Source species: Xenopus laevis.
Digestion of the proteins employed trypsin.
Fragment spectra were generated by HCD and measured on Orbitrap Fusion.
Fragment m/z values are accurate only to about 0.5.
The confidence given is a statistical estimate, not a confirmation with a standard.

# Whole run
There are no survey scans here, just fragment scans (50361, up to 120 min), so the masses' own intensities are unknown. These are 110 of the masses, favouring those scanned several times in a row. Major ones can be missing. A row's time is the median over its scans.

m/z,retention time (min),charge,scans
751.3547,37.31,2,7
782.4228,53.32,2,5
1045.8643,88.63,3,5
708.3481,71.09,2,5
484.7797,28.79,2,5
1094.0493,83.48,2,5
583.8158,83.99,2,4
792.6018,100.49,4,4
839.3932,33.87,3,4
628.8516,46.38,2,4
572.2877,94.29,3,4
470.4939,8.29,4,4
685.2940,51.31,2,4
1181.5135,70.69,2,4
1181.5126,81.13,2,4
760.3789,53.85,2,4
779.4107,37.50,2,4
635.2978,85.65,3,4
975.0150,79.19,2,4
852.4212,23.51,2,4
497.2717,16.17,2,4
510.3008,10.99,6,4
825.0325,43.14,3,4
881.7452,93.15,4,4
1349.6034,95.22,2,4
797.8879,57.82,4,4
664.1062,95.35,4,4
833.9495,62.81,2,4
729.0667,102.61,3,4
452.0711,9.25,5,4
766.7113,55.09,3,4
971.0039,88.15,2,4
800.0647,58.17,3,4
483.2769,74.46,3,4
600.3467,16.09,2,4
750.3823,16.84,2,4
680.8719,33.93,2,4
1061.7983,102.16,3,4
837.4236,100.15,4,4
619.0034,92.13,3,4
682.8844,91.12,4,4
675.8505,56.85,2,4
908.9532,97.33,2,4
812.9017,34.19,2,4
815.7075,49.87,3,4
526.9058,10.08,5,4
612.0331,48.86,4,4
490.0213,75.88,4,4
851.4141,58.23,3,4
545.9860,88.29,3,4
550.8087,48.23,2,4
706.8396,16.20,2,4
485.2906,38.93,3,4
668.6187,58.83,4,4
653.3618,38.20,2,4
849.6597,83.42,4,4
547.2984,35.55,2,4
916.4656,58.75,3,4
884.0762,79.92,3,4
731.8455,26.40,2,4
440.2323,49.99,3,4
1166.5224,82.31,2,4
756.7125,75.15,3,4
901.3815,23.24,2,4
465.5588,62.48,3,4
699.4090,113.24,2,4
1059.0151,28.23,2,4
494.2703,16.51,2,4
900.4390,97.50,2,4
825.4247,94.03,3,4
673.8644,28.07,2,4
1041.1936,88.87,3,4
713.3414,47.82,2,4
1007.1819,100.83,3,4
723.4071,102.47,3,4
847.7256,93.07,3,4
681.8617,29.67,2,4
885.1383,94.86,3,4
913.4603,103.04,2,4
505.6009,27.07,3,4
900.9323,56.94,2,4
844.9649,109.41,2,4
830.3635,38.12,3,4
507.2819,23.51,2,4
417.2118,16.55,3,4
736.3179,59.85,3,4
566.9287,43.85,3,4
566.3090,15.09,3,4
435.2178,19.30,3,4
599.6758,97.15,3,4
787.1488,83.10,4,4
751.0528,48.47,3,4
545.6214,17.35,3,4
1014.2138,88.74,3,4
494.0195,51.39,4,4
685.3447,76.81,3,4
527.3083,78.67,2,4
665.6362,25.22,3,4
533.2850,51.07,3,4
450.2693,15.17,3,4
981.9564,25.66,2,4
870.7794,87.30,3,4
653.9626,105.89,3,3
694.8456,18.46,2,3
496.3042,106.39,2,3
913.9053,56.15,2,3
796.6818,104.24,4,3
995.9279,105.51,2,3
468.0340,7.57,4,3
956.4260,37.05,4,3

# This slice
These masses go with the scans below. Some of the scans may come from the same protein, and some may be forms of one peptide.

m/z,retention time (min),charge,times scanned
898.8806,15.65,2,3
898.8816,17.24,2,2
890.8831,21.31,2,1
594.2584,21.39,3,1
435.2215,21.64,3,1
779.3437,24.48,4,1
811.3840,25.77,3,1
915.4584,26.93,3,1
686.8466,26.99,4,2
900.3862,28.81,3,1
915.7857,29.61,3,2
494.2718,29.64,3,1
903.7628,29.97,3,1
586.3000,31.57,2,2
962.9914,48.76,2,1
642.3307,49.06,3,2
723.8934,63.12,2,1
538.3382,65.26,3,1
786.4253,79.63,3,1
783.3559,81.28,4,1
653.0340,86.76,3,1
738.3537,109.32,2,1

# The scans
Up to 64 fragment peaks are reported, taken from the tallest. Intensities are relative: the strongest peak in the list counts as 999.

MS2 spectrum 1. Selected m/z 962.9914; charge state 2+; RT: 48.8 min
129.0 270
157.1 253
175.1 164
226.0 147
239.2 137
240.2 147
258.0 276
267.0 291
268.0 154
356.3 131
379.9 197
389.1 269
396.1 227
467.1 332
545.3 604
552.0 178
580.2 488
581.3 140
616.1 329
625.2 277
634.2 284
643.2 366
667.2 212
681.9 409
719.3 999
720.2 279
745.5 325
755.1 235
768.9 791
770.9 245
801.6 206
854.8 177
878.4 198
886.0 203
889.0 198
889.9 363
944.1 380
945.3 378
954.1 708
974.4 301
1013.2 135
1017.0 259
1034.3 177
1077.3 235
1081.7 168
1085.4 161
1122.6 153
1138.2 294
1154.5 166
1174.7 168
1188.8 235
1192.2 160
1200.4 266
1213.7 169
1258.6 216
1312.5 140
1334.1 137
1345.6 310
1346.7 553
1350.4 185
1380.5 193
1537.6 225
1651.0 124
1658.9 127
Marked peaks:
389.1: y3 +IEK
545.3: y5 +GV
745.5: y7 +SI
974.4: y9 +TQ
1258.6: y11 +HF
1345.6: y12 +S
1658.9: y15 +EAI
267.0: b2 +HE
396.1: b3 +E
467.1: b4 +A
580.2: b5 +I
667.2: b6 +S
1380.5: b12
719.3: b13^2 +G
768.9: b14^2 +V
889.9: b16^2 +IE
129.0: y1-18
258.0: y2-18
1034.3: b9-18
239.2: a2
954.1: p-18^2
581.3: b5 iso1
Putative IDs: {"HEEAISHFTQSIGVIEK": "very high"}
From: Histone-binding protein N1/N2 (P06180)

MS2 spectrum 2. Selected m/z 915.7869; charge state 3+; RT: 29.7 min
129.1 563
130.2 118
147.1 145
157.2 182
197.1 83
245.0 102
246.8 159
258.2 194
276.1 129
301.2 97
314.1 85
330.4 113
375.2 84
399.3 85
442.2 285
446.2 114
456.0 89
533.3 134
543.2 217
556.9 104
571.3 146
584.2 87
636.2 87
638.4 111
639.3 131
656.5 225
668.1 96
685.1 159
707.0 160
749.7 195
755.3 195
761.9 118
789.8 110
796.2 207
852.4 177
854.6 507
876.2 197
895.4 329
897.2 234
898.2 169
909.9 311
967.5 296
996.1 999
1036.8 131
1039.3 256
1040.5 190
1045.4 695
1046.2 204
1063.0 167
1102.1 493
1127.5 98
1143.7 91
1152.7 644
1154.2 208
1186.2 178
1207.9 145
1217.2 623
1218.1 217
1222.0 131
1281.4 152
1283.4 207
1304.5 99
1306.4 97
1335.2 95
Marked peaks:
147.1: y1 +K
276.1: y2 +E
375.2: y3 +V
446.2: y4 +A
533.3: y5 +S
1039.3: y11
1283.4: y13 +EN(+0.98)
749.7: y15^2 +SK
996.1: y21^2
1045.4: y22^2 +V
1102.1: y23^2 +L
1152.7: y24^2 +T
1217.2: y25^2 +E
1281.4: y26^2 +K
442.2: b4
543.2: b5 +T
656.5: b6 +L
755.3: b7 +V
668.1: b14^2
1186.2: b25^2
129.1: y1-18
638.4: b6-18
157.2: b3^2 or a2
895.4: y9 or y18^2
967.5: y20^2 or b20-18^2
909.9: p-18^3
1040.5: y11 iso1
Putative IDs: {"ALKETLVGGSSGFSKEN(+0.98)GSTSSSSAVEK": "high"}
From: Histone-binding protein N1/N2 (P06180)

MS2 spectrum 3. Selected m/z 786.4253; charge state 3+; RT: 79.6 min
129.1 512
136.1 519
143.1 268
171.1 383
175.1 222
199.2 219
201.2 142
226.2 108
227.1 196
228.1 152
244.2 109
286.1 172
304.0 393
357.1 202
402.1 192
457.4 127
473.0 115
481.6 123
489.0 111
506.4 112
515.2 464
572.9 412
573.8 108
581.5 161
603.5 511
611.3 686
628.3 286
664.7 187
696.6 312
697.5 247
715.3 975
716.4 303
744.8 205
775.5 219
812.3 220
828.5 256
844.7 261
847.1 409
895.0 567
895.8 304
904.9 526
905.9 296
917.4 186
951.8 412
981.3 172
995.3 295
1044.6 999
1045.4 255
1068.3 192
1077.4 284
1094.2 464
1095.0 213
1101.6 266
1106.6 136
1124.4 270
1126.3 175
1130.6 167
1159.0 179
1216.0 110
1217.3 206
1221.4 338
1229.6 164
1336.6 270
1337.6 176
Marked peaks:
175.1: y1 +R
304.0: y2 +E
917.4: y8
1101.6: y10 +AI
1229.6: y11 +K
844.7: y15^2
895.0: y16^2 +T
951.8: y17^2 +L
1044.6: y19^2 +GE
1094.2: y20^2 +V
171.1: b2 +VA
286.1: y2-18
402.1: y3-17
143.1: a2
664.7: b13^2 or y12^2
Putative IDs: {"VAVGELTDEDVKAIVALSKDER": "very high"}
From: DNA replication licensing factor mcm2 (mcm2, P55861)

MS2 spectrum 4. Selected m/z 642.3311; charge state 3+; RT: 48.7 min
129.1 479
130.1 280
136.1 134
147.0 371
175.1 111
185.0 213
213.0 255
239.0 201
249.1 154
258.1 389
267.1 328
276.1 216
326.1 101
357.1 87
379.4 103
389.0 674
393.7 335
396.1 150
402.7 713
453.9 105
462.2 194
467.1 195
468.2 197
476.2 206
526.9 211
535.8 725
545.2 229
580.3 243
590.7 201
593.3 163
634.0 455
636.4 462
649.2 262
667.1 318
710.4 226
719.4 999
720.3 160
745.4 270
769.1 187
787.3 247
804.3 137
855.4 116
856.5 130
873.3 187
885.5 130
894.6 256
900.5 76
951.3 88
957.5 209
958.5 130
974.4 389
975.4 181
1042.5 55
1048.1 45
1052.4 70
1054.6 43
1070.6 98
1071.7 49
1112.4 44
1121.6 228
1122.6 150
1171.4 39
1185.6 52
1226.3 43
Same neutral mass as scan 1, at another charge and at about the same time. Shared peaks include that scan's b5, b6, b13^2, b14^2, y3, y5, y7 and y9.
Marked peaks:
147.0: y1 +K
276.1: y2 +E
389.0: y3 +I
545.2: y5 +GV
745.4: y7 +SI
873.3: y8 +Q
974.4: y9 +T
1121.6: y10 +F
894.6: y16^2
267.1: b2 +HE
396.1: b3 +E
467.1: b4 +A
580.3: b5 +I
667.1: b6 +S
804.3: b7 +H
402.7: b7^2
951.3: b8 +F
476.2: b8^2
1052.4: b9 +T
526.9: b9^2
590.7: b10^2 +Q
634.0: b11^2 +S
719.4: b13^2 +IG
769.1: b14^2 +V
129.1: y1-18
258.1: y2-18
957.5: y9-17
885.5: y16-18^2
249.1: b2-18
649.2: b6-18
710.4: b13-18^2
239.0: a2
636.4: p-18^3
958.5: y9-17 iso1
975.4: y9 iso1
1122.6: y10 iso1
Putative IDs: {"HEEAISHFTQSIGVIEK": "very high"}
From: Histone-binding protein N1/N2 (P06180)

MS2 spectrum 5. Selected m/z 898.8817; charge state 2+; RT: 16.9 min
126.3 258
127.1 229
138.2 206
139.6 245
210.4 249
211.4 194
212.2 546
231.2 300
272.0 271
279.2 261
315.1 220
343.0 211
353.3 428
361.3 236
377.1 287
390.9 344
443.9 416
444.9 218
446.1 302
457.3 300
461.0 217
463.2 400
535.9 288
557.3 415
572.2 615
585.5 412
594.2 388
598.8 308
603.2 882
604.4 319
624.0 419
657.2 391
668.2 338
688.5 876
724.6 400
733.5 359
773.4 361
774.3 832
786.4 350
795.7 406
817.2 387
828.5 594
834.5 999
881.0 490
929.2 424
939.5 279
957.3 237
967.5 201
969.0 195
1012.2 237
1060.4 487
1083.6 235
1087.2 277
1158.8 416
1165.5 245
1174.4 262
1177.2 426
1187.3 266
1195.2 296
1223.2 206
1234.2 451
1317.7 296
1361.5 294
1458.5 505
Marked peaks:
272.0: y2 +PR
343.0: y3 +A
457.3: y4 +N
585.5: y5 +Q
828.5: y7 +NE
929.2: y8 +T
1060.4: y9 +M
1317.7: y11 +EQ
1083.6: b10
361.3: b4-18
Putative IDs: {"SGSM(+15.99)TEQMTNEQNAPR": "high"}
From: MGC83495 protein (vwa5a.2.L, Q6IND5)

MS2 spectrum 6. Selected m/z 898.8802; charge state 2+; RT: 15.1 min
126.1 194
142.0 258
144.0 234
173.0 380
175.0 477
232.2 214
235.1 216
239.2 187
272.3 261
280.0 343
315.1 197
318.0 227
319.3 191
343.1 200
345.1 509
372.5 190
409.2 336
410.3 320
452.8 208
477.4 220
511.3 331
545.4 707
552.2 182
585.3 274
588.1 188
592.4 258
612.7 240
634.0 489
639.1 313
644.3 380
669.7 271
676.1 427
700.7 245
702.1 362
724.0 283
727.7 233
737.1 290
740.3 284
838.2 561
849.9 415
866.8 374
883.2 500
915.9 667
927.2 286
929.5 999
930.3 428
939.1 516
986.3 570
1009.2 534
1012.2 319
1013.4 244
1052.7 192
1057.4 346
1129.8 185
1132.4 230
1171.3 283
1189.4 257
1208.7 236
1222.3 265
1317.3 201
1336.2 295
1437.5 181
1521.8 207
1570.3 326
Marked peaks:
175.0: y1 +R
272.3: y2 +P
343.1: y3 +A
585.3: y5 +QN
929.5: y8 +TNE
232.2: b3 +SGS
345.1: b4-18
1437.5: b13-17
930.3: y8 iso1
Putative IDs: {"SGSMTEQM(+15.99)TNEQNAPR": "low", "SGSM(+15.99)TEQMTNEQNAPR": "low"}
From: MGC83495 protein (vwa5a.2.L, Q6IND5)

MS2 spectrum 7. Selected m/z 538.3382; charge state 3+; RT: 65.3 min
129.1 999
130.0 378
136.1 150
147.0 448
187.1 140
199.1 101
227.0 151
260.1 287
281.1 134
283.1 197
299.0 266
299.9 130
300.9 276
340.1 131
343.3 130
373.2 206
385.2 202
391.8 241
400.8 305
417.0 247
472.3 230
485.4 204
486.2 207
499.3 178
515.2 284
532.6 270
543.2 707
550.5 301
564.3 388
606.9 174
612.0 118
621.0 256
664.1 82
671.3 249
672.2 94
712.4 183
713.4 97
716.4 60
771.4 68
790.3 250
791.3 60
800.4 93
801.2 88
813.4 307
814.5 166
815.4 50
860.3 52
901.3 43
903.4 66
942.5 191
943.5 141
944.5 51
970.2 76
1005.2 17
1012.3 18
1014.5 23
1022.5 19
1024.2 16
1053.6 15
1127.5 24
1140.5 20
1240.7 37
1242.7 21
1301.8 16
Marked peaks:
147.0: y1 +K
260.1: y2 +L
373.2: y3 +L
187.1: y3^2
486.2: y4 +L
712.4: y6 +LI
813.4: y7 +T
942.5: y8 +E
136.1: b2^2 +RI
385.2: b3 +D
543.2: b5 +SA
671.3: b6 +K
800.4: b7 +E
400.8: b7^2
901.3: b8 +T
1014.5: b9 +L
1127.5: b10 +I
564.3: b10^2
1240.7: b11 +L
621.0: b11^2
391.8: b7-18^2
612.0: b11-18^2
515.2: a5
129.1: a1 or y1-18
472.3: b4 or y8^2
532.6: p-18^3
672.2: b6 iso1
713.4: y6 iso1
814.5: y7 iso1
943.5: y8 iso1
Putative IDs: {"RIDSAKETLILLLK": "very high"}
From: MGC83495 protein (vwa5a.2.L, Q6IND5)

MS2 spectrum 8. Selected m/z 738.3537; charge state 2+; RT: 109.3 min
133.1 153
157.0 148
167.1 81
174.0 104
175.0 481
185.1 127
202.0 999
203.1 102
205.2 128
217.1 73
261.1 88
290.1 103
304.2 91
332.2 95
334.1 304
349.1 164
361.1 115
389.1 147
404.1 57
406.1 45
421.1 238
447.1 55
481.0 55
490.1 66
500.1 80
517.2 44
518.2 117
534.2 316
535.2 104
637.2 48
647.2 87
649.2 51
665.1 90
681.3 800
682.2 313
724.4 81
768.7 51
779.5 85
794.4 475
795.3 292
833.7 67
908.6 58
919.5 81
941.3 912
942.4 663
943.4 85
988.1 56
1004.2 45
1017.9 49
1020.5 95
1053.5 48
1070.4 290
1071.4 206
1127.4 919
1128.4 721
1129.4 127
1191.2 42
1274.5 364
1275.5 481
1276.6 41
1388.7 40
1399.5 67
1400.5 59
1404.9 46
Marked peaks:
175.0: y1 +R
290.1: y2 +D
421.1: y3 +M
534.2: y4 +L
681.3: y5 +F
794.4: y6 +I
941.3: y7 +F
1070.4: y8 +E
1127.4: y9 +G
1274.5: y10 +F
1388.7: y11 +N
202.0: b2 +SN
349.1: b3 +F
406.1: b4 +G
535.2: b5 +E
795.3: b7 +FI
157.0: y1-18
404.1: y3-17
1053.5: y8-17
185.1: b2-17
332.2: b3-17
389.1: b4-17
518.2: b5-17
174.0: a2
1071.4: y8 iso1
1128.4: y9 iso1
Putative IDs: {"SNFGEFIFLMDR": "very high"}
From: MGC83495 protein (vwa5a.2.L, Q6IND5)

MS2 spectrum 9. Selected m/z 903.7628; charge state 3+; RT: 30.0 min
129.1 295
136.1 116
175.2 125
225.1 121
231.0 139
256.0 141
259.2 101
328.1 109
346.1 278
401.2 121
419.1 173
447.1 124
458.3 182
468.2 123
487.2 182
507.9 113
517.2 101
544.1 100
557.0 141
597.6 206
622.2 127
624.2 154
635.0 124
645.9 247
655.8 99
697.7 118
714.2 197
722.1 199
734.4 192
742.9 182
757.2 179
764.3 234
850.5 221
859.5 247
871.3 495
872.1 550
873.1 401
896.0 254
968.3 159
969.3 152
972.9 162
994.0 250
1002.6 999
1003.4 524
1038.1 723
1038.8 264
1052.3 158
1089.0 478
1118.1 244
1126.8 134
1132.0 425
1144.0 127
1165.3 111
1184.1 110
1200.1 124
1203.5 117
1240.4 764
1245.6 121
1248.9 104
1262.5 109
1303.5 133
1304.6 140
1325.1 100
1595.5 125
Marked peaks:
175.2: y1 +R
1303.5: y12
1002.6: y19^2
1038.1: y20^2 +A
1089.0: y21^2 +T
1132.0: y22^2 +S
1240.4: y24^2 +DT
1304.6: y25^2 +E
231.0: b2 +TE
346.1: b3 +D
447.1: b4 +T
328.1: b3-18
Putative IDs: {"TEDTSTAPSTSAEKADGIDIDTEAKR": "high"}
From: Histone-binding protein N1/N2 (P06180)

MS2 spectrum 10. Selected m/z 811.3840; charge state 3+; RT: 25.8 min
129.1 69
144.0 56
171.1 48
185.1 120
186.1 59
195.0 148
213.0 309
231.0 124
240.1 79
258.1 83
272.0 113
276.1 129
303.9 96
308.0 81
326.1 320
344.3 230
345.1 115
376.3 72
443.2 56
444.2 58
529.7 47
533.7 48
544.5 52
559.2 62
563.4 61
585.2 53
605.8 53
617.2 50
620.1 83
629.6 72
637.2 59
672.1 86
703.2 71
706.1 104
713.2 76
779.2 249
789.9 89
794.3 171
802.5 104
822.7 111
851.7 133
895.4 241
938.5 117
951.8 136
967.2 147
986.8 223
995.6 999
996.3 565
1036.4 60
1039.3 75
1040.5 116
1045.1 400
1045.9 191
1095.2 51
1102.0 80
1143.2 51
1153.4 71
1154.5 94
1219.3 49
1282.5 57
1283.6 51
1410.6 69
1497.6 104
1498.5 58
Compared with scan 2, the neutral mass is about 313.21 Da lighter. The peaks in common include that scan's y2, y22^2 and y23^2. Shifted by that mass, divided by the ion's charge: that scan's y24^2 to 995.6 (y21^2 here).
Marked peaks:
276.1: y2 +EK
794.3: y8
895.4: y9 +T
1153.4: y12 +NGS
1282.5: y13 +E
1410.6: y14 +K
706.1: y14^2
1497.6: y15 +S
822.7: y16^2 +F
851.7: y17^2 +G
938.5: y19^2 +SS
967.2: y20^2 +G
995.6: y21^2 +G
1045.1: y22^2 +V
1102.0: y23^2 +L
231.0: b2 +ET
344.3: b3 +L
443.2: b4 +V
129.1: y1-18
258.1: y2-18
213.0: b2-18
326.1: b3-18
713.2: b8-18
620.1: y19-18^3 or y6
1283.6: y13 iso1
1498.5: y15 iso1
Putative IDs: {"ETLVGGSSGFSKENGSTSSSSAVEK": "very high"}
From: Histone-binding protein N1/N2 (P06180)

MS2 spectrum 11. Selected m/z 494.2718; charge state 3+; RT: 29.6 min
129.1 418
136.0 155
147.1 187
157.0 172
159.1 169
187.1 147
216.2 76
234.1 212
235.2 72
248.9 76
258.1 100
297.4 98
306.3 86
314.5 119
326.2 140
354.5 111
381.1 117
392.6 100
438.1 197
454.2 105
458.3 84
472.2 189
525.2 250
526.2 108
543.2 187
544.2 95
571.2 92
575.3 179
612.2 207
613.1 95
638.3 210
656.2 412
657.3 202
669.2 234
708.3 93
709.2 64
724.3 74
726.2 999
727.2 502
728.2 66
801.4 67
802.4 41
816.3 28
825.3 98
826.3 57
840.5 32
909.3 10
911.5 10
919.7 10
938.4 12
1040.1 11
Compared with scan 2, the neutral mass is about 1264.55 Da lighter. The peaks in common include that scan's b5, b6 and y1.
Marked peaks:
147.1: y1 +K
234.1: y2 +S
381.1: y3 +F
438.1: y4 +G
525.2: y5 +S
612.2: y6 +S
669.2: y7 +G
726.2: y8 +G
825.3: y9 +V
938.4: y10 +L
543.2: b5
656.2: b6 +L
129.1: y1-18
216.2: y2-18
326.2: y7-18^2
708.3: y8-18
638.3: b6-18
157.0: a2 or b3^2
613.1: y6 iso1
657.3: b6 iso1
727.2: y8 iso1
826.3: y9 iso1
Putative IDs: {"ALKETLVGGSSGFSK": "very high"}
From: Histone-binding protein N1/N2 (P06180)

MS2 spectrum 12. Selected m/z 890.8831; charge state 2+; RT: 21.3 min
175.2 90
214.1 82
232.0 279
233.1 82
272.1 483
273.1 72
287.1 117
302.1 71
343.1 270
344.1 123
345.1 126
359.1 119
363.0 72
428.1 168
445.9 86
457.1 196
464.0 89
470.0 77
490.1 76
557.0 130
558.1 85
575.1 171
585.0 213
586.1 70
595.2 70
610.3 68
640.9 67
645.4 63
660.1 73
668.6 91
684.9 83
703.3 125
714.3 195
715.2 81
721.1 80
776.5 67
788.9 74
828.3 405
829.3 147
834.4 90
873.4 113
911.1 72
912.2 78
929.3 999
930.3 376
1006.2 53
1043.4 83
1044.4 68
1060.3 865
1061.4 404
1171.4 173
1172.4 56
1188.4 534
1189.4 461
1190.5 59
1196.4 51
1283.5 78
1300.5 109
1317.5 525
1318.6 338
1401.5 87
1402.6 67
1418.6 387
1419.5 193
Relative to scan 5, this peptide measures about 16.00 Da lighter. The peaks in common include that scan's y2, y3, y4, y7, y8, y9 and y11.
Marked peaks:
175.2: y1 +R
272.1: y2 +P
343.1: y3 +A
457.1: y4 +N
714.3: y6 +EQ
828.3: y7 +N
929.3: y8 +T
1060.3: y9 +M
1188.4: y10 +Q
595.2: y10^2
1317.5: y11 +E
1418.6: y12 +T
232.0: b3 +SGS
363.0: b4 +M
464.0: b5 +T
721.1: b7 +EQ
1196.4: b11
912.2: y8-17
1043.4: y9-17
1171.4: y10-17
1300.5: y11-17
1401.5: y12-17
214.1: b3-18
345.1: b4-18
445.9: b5-18
575.1: b6-18
703.3: b7-18
715.2: y6 iso1
829.3: y7 iso1
930.3: y8 iso1
1044.4: y9-17 iso1
1061.4: y9 iso1
1172.4: y10-17 iso1
1189.4: y10 iso1
1318.6: y11 iso1
1402.6: y12-17 iso1
1419.5: y12 iso1
Putative IDs: {"SGSMTEQMTNEQNAPR": "very high"}
From: MGC83495 protein (vwa5a.2.L, Q6IND5)

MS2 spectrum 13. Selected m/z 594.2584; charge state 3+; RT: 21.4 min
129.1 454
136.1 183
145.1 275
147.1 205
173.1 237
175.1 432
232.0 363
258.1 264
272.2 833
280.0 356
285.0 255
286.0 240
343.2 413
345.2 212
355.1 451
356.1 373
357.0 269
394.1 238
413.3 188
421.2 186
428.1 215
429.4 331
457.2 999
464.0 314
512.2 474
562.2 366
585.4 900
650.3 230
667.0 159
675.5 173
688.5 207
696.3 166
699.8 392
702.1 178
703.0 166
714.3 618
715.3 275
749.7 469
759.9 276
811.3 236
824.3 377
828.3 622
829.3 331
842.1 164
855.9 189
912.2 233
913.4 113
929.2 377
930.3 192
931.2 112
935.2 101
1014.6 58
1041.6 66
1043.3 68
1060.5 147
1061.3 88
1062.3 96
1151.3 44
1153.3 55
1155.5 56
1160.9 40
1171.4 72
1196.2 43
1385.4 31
The same neutral mass as scan 12, at another charge and at about the same time. The peaks in common include scan 12's y1, y2, y3, y4, y6, y7, y8 and y9.
Marked peaks:
175.1: y1 +R
272.2: y2 +P
343.2: y3 +A
457.2: y4 +N
585.4: y5 +Q
714.3: y6 +E
828.3: y7 +N
929.2: y8 +T
1060.5: y9 +M
145.1: b2 +SG
232.0: b3 +S
464.0: b5 +MT
1196.2: b11
696.3: y6-18
811.3: y7-17
1043.3: y9-17
1171.4: y10-17
650.3: y11-18^2
715.3: y6 iso1
829.3: y7 iso1
930.3: y8 iso1
1061.3: y9 iso1
Putative IDs: {"SGSMTEQMTNEQNAPR": "very high"}
From: MGC83495 protein (vwa5a.2.L, Q6IND5)

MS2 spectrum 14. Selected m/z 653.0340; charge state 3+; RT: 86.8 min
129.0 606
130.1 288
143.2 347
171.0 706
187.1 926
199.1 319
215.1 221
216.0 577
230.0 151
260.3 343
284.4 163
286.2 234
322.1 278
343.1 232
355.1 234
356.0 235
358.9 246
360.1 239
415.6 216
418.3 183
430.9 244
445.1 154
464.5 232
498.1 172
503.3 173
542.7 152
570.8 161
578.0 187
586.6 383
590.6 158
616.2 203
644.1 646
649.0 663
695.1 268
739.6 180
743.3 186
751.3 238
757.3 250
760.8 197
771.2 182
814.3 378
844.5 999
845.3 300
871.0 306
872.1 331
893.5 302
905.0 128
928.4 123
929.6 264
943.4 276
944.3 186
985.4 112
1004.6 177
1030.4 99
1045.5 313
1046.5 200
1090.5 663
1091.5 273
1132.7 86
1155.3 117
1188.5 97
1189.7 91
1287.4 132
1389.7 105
Compared with scan 3, the neutral mass is about 400.17 Da lighter. The peaks in common include scan 3's b2. Shifted by that mass, divided by the ion's charge: scan 3's y16^2 to 695.1 (y13^2 here), y17^2 to 751.3 (y14^2 here), y19^2 to 844.5 (y16^2 here).
Marked peaks:
418.3: y4
415.6: y8^2
928.4: y9 +V
586.6: y11^2 +ED
644.1: y12^2 +D
695.1: y13^2 +T
751.3: y14^2 +L
844.5: y16^2 +GE
929.6: y18^2 +AV
171.0: b2 +VA
129.0: y1-18
578.0: y11-18^2
143.2: a2
Putative IDs: {"VAVGELTDEDVKAIVALSK": "very high"}
From: DNA replication licensing factor mcm2 (mcm2, P55861)

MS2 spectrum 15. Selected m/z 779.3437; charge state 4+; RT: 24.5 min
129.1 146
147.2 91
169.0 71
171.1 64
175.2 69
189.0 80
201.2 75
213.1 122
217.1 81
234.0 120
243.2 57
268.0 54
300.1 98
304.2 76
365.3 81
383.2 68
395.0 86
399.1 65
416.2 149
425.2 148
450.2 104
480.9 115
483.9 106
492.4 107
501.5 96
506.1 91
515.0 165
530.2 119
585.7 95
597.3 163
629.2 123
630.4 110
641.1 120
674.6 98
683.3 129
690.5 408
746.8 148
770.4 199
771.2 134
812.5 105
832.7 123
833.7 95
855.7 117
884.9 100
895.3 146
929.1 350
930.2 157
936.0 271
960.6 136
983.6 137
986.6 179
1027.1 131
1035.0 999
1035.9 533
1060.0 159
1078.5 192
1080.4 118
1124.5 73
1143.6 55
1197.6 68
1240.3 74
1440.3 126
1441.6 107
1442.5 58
Marked peaks:
147.2: y1 +K
234.0: y2 +S
450.2: y4 +SE
492.4: y9^2
770.4: y14^2
929.1: y17^2 +STE
986.6: y18^2 +D
1035.0: y19^2 +P
690.5: y19^3
1078.5: y20^2 +S
416.2: b4
1143.6: b11
129.1: y1-18
399.1: b4-17
189.0: a2
217.1: b2 or y2-17
Putative IDs: {"TDAKETANQSPDSTEVAEEKMDSEASESK": "very high"}
From: Histone-binding protein N1/N2 (P06180)

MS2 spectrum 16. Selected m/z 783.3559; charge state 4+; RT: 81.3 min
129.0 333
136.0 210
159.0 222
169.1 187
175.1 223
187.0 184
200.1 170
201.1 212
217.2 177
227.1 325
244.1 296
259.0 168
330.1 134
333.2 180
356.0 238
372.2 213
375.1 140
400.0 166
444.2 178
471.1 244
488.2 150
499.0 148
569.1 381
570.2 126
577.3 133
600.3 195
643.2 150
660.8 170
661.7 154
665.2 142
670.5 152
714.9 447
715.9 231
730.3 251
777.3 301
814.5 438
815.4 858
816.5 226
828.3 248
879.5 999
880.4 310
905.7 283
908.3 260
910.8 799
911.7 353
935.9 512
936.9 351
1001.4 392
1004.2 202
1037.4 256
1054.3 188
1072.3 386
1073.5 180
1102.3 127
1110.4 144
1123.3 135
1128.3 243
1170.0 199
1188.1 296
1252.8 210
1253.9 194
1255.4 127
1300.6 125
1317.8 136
Marked peaks:
175.1: y1 +R
375.1: y3 +TV
569.1: y5 +GH
828.3: y7 +MK
1072.3: y9 +ED
714.9: y12^2 +ENL
814.5: y14^2 +SI
879.5: y15^2 +E
935.9: y16^2 +I
1001.4: y17^2 +M
1188.1: y20^2 +DEE
1252.8: y21^2 +E
910.8: y23^3 +PE
400.0: b5
1128.3: b11
1054.3: y9-18
1300.6: b24-18^2
244.1: a3
570.2: y5 iso1
1073.5: y9 iso1
Putative IDs: {"AAEGAPEEDEEMIESIENLEDMKGHTVR at M+1": "high"}
From: DNA replication licensing factor mcm2 (mcm2, P55861)

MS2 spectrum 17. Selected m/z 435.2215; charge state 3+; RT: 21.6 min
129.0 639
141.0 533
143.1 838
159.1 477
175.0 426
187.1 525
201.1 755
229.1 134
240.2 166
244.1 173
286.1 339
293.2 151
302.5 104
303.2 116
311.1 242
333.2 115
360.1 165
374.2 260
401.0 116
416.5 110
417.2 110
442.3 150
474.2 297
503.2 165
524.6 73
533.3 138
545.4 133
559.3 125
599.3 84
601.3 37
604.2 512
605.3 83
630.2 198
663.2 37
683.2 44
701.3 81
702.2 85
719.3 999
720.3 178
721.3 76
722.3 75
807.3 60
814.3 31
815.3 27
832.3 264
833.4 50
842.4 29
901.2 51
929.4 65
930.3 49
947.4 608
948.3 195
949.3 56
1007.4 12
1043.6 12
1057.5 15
Marked peaks:
175.0: y1 +R
303.2: y2 +K
374.2: y3 +A
503.2: y4 +E
604.2: y5 +T
719.3: y6 +D
360.1: y6^2
832.3: y7 +I
417.2: y7^2
947.4: y8 +D
474.2: y8^2
559.3: y10^2 +GI
187.1: b2 +AD
244.1: b3 +G
293.2: b6^2 +IDI
401.0: b8^2 +DT
286.1: y2-17
701.3: y6-18
814.3: y7-18
929.4: y8-18
159.1: a2
605.3: y5 iso1
720.3: y6 iso1
833.4: y7 iso1
948.3: y8 iso1
Putative IDs: {"ADGIDIDTEAKR": "very high"}
From: Histone-binding protein N1/N2 (P06180)

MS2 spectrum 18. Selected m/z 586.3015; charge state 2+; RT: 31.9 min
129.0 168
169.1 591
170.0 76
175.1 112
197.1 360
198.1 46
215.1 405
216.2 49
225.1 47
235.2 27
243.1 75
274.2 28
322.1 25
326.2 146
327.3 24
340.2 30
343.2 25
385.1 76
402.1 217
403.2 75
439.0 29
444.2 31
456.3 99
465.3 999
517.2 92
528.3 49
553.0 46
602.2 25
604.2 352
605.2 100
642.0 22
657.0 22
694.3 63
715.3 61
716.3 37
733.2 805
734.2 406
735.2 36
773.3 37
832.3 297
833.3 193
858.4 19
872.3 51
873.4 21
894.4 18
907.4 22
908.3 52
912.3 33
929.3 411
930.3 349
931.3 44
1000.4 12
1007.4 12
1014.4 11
Marked peaks:
175.1: y1 +R
402.1: y4 +GAV
517.2: y5 +D
604.2: y6 +S
733.2: y7 +E
832.3: y8 +V
929.3: y9 +P
465.3: y9^2
243.1: b2 +EL
340.2: b3 +P
385.1: y4-17
715.3: y7-18
912.3: y9-17
456.3: y9-18^2
225.1: b2-18
322.1: b3-18
215.1: a2
403.2: y4 iso1
605.2: y6 iso1
734.2: y7 iso1
833.3: y8 iso1
Putative IDs: {"ELPVESDGAVR": "very high"}
From: MGC83495 protein (vwa5a.2.L, Q6IND5)

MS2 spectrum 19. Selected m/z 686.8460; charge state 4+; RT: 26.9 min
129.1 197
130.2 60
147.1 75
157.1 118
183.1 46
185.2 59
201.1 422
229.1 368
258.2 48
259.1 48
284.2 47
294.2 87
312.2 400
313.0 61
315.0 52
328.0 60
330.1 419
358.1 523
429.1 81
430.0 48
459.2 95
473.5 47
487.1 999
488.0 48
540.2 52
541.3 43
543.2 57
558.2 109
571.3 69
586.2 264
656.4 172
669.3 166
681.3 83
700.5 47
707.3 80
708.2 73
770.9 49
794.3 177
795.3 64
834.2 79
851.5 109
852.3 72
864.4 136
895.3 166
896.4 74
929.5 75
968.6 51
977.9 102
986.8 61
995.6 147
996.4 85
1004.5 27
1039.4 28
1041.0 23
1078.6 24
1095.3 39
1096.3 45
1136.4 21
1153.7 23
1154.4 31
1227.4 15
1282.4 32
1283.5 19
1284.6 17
Compared with scan 2, the neutral mass is about 0.98 Da lighter. Shared peaks include that scan's b5, b6, y1, y11 and y21^2.
Marked peaks:
147.1: y1 +K
707.3: y7
794.3: y8 +S
895.3: y9 +T
1039.4: y11 +GS
1282.4: y13 +EN
995.6: y21^2
185.2: b2 +AL
543.2: b5 +KET
656.4: b6 +L
129.1: y1-18
358.1: y3-17
429.1: y4-17
1136.4: y12-17
157.1: a2 or b3^2
851.5: y17^2 or b9-18
896.4: y9 iso1
1283.5: y13 iso1
Putative IDs: {"ALKETLVGGSSGFSKENGSTSSSSAVEK": "high"}
From: Histone-binding protein N1/N2 (P06180)

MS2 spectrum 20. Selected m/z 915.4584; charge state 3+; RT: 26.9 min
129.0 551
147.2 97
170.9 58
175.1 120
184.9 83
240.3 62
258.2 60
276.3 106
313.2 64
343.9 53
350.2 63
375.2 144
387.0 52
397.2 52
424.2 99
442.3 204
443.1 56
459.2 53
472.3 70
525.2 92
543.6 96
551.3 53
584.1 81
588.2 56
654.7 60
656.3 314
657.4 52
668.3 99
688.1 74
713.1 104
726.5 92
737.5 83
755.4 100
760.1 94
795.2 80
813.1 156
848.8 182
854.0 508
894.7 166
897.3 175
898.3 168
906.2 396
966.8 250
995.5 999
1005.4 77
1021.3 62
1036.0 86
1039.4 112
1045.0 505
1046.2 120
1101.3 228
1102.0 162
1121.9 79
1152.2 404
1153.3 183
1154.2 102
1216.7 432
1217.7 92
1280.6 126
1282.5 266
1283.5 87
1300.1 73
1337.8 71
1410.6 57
The same neutral mass as scan 19, in a different charge state and at about the same time. The peaks in common include that scan's b6, y1, y11, y13 and y21^2.
Marked peaks:
147.2: y1 +K
276.3: y2 +E
375.2: y3 +V
1039.4: y11
1282.5: y13 +EN
1410.6: y14 +K
894.7: y18^2
966.8: y20^2 +GS
995.5: y21^2 +G
1045.0: y22^2 +V
1101.3: y23^2 +L
1152.2: y24^2 +T
1216.7: y25^2 +E
1280.6: y26^2 +K
313.2: b3 +ALK
442.3: b4 +E
656.3: b6 +TL
755.4: b7 +V
551.3: b12^2
668.3: b14^2 +FS
1300.1: b27^2
129.0: y1-18
1036.0: y22-18^2
424.2: b4-18
525.2: b5-18
737.5: b7-18
443.1: b4 iso1
657.4: b6 iso1
1283.5: y13 iso1
Putative IDs: {"ALKETLVGGSSGFSKENGSTSSSSAVEK": "very high"}
From: Histone-binding protein N1/N2 (P06180)

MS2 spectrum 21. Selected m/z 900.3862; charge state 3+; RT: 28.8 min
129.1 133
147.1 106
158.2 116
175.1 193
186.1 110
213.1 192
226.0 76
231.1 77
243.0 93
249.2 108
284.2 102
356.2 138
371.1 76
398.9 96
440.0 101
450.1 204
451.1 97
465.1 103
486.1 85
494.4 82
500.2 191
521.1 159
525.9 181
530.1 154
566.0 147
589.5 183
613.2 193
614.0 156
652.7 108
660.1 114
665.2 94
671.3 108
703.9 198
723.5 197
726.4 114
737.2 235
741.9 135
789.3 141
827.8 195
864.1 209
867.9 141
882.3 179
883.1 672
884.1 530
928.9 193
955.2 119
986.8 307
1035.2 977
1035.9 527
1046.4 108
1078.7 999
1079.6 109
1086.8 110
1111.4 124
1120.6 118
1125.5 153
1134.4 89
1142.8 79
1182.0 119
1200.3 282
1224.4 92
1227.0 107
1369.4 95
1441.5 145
Compared with scan 15, this peptide measures about 415.21 Da lighter. Recurring here: that scan's y1, y4, y17^2, y18^2, y19^2 and y20^2.
Marked peaks:
147.1: y1 +K
450.1: y4 +SES
226.0: y4^2
521.1: y5 +A
737.2: y7 +SE
1111.4: y10 +KMD
1369.4: y12 +EE
928.9: y17^2
986.8: y18^2 +D
1035.2: y19^2 +P
1078.7: y20^2 +S
1142.8: y21^2 +Q
231.1: b2 +ET
1125.5: b21^2
129.1: y1-18
213.1: b2-18
613.2: b6-18
1441.5: b14-18
1224.4: b23-18^2
Putative IDs: {"ETANQSPDSTEVAEEKMDSEASESK": "very high"}
From: Histone-binding protein N1/N2 (P06180)

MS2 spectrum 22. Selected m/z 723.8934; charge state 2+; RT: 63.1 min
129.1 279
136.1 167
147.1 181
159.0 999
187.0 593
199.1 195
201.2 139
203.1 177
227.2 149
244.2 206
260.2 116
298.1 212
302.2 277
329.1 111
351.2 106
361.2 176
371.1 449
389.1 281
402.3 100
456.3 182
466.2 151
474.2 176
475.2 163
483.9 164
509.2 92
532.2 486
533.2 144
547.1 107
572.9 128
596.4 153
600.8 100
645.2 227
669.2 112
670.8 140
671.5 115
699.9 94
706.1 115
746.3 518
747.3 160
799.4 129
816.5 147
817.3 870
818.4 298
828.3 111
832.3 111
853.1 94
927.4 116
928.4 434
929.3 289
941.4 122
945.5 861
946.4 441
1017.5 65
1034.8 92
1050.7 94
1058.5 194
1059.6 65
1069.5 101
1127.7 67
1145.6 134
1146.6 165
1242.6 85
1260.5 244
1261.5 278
Marked peaks:
147.1: y1 +K
260.2: y2 +L
361.2: y3 +T
475.2: y4 +N
532.2: y5 +G
645.2: y6 +I
746.3: y7 +T
817.3: y8 +A
945.5: y9 +Q
1058.5: y10 +I
1145.6: y11 +S
1260.5: y12 +D
187.0: b2 +SV
302.2: b3 +D
389.1: b4 +S
129.1: y1-18
799.4: y8-18
928.4: y9-17
1127.7: y11-18
1242.6: y12-18
371.1: b4-18
1069.5: b11-17
159.0: a2
474.2: a5
533.2: y5 iso1
747.3: y7 iso1
818.4: y8 iso1
929.3: y9-17 iso1
946.4: y9 iso1
1059.6: y10 iso1
Putative IDs: {"SVDSIQATIGNTLK": "very high"}
From: Protein FAM33A (ska2.L, A0A1L8HG38)

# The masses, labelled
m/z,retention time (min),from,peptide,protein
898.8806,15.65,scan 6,SGSMTEQM(+15.99)TNEQNAPR (site uncertain),vwa5a.2.L
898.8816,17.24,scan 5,SGSM(+15.99)TEQMTNEQNAPR,vwa5a.2.L
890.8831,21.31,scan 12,SGSMTEQMTNEQNAPR,vwa5a.2.L
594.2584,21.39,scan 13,SGSMTEQMTNEQNAPR,vwa5a.2.L
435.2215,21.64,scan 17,ADGIDIDTEAKR,Histone-binding protein N1/N2 (P06180)
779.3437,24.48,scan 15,TDAKETANQSPDSTEVAEEKMDSEASESK,Histone-binding protein N1/N2 (P06180)
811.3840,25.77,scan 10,ETLVGGSSGFSKENGSTSSSSAVEK,Histone-binding protein N1/N2 (P06180)
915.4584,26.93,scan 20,ALKETLVGGSSGFSKENGSTSSSSAVEK,Histone-binding protein N1/N2 (P06180)
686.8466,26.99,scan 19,ALKETLVGGSSGFSKENGSTSSSSAVEK,Histone-binding protein N1/N2 (P06180)
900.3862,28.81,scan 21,ETANQSPDSTEVAEEKMDSEASESK,Histone-binding protein N1/N2 (P06180)
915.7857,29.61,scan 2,ALKETLVGGSSGFSKEN(+0.98)GSTSSSSAVEK,Histone-binding protein N1/N2 (P06180)
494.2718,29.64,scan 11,ALKETLVGGSSGFSK,Histone-binding protein N1/N2 (P06180)
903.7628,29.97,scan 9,TEDTSTAPSTSAEKADGIDIDTEAKR,Histone-binding protein N1/N2 (P06180)
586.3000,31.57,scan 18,ELPVESDGAVR,vwa5a.2.L
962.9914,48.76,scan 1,HEEAISHFTQSIGVIEK,Histone-binding protein N1/N2 (P06180)
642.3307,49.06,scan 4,HEEAISHFTQSIGVIEK,Histone-binding protein N1/N2 (P06180)
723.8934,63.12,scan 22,SVDSIQATIGNTLK,ska2.L
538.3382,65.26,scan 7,RIDSAKETLILLLK,vwa5a.2.L
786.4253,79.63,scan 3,VAVGELTDEDVKAIVALSKDER,mcm2
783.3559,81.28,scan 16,AAEGAPEEDEEMIESIENLEDMKGHTVR at M+1,mcm2
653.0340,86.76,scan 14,VAVGELTDEDVKAIVALSK,mcm2
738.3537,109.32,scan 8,SNFGEFIFLMDR,vwa5a.2.L

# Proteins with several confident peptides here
- Scans 1, 2, 4, 9, 10, 11, 15, 17, 19, 20 and 21: 8 peptides of Histone-binding protein N1/N2 (P06180). These scans cover residues 13-38, 246-274, 415-431 and 485-512 of its 590 residues.
- Scans 3, 14 and 16: 3 peptides of DNA replication licensing factor mcm2 (mcm2, P55861). These scans cover residues 141-168 and 436-457 of its 886 residues.
- Scans 5, 6, 7, 8, 12, 13 and 18: 4 peptides of MGC83495 protein (vwa5a.2.L, Q6IND5). These scans cover residues 133-143 and 276-317 of its 861 residues.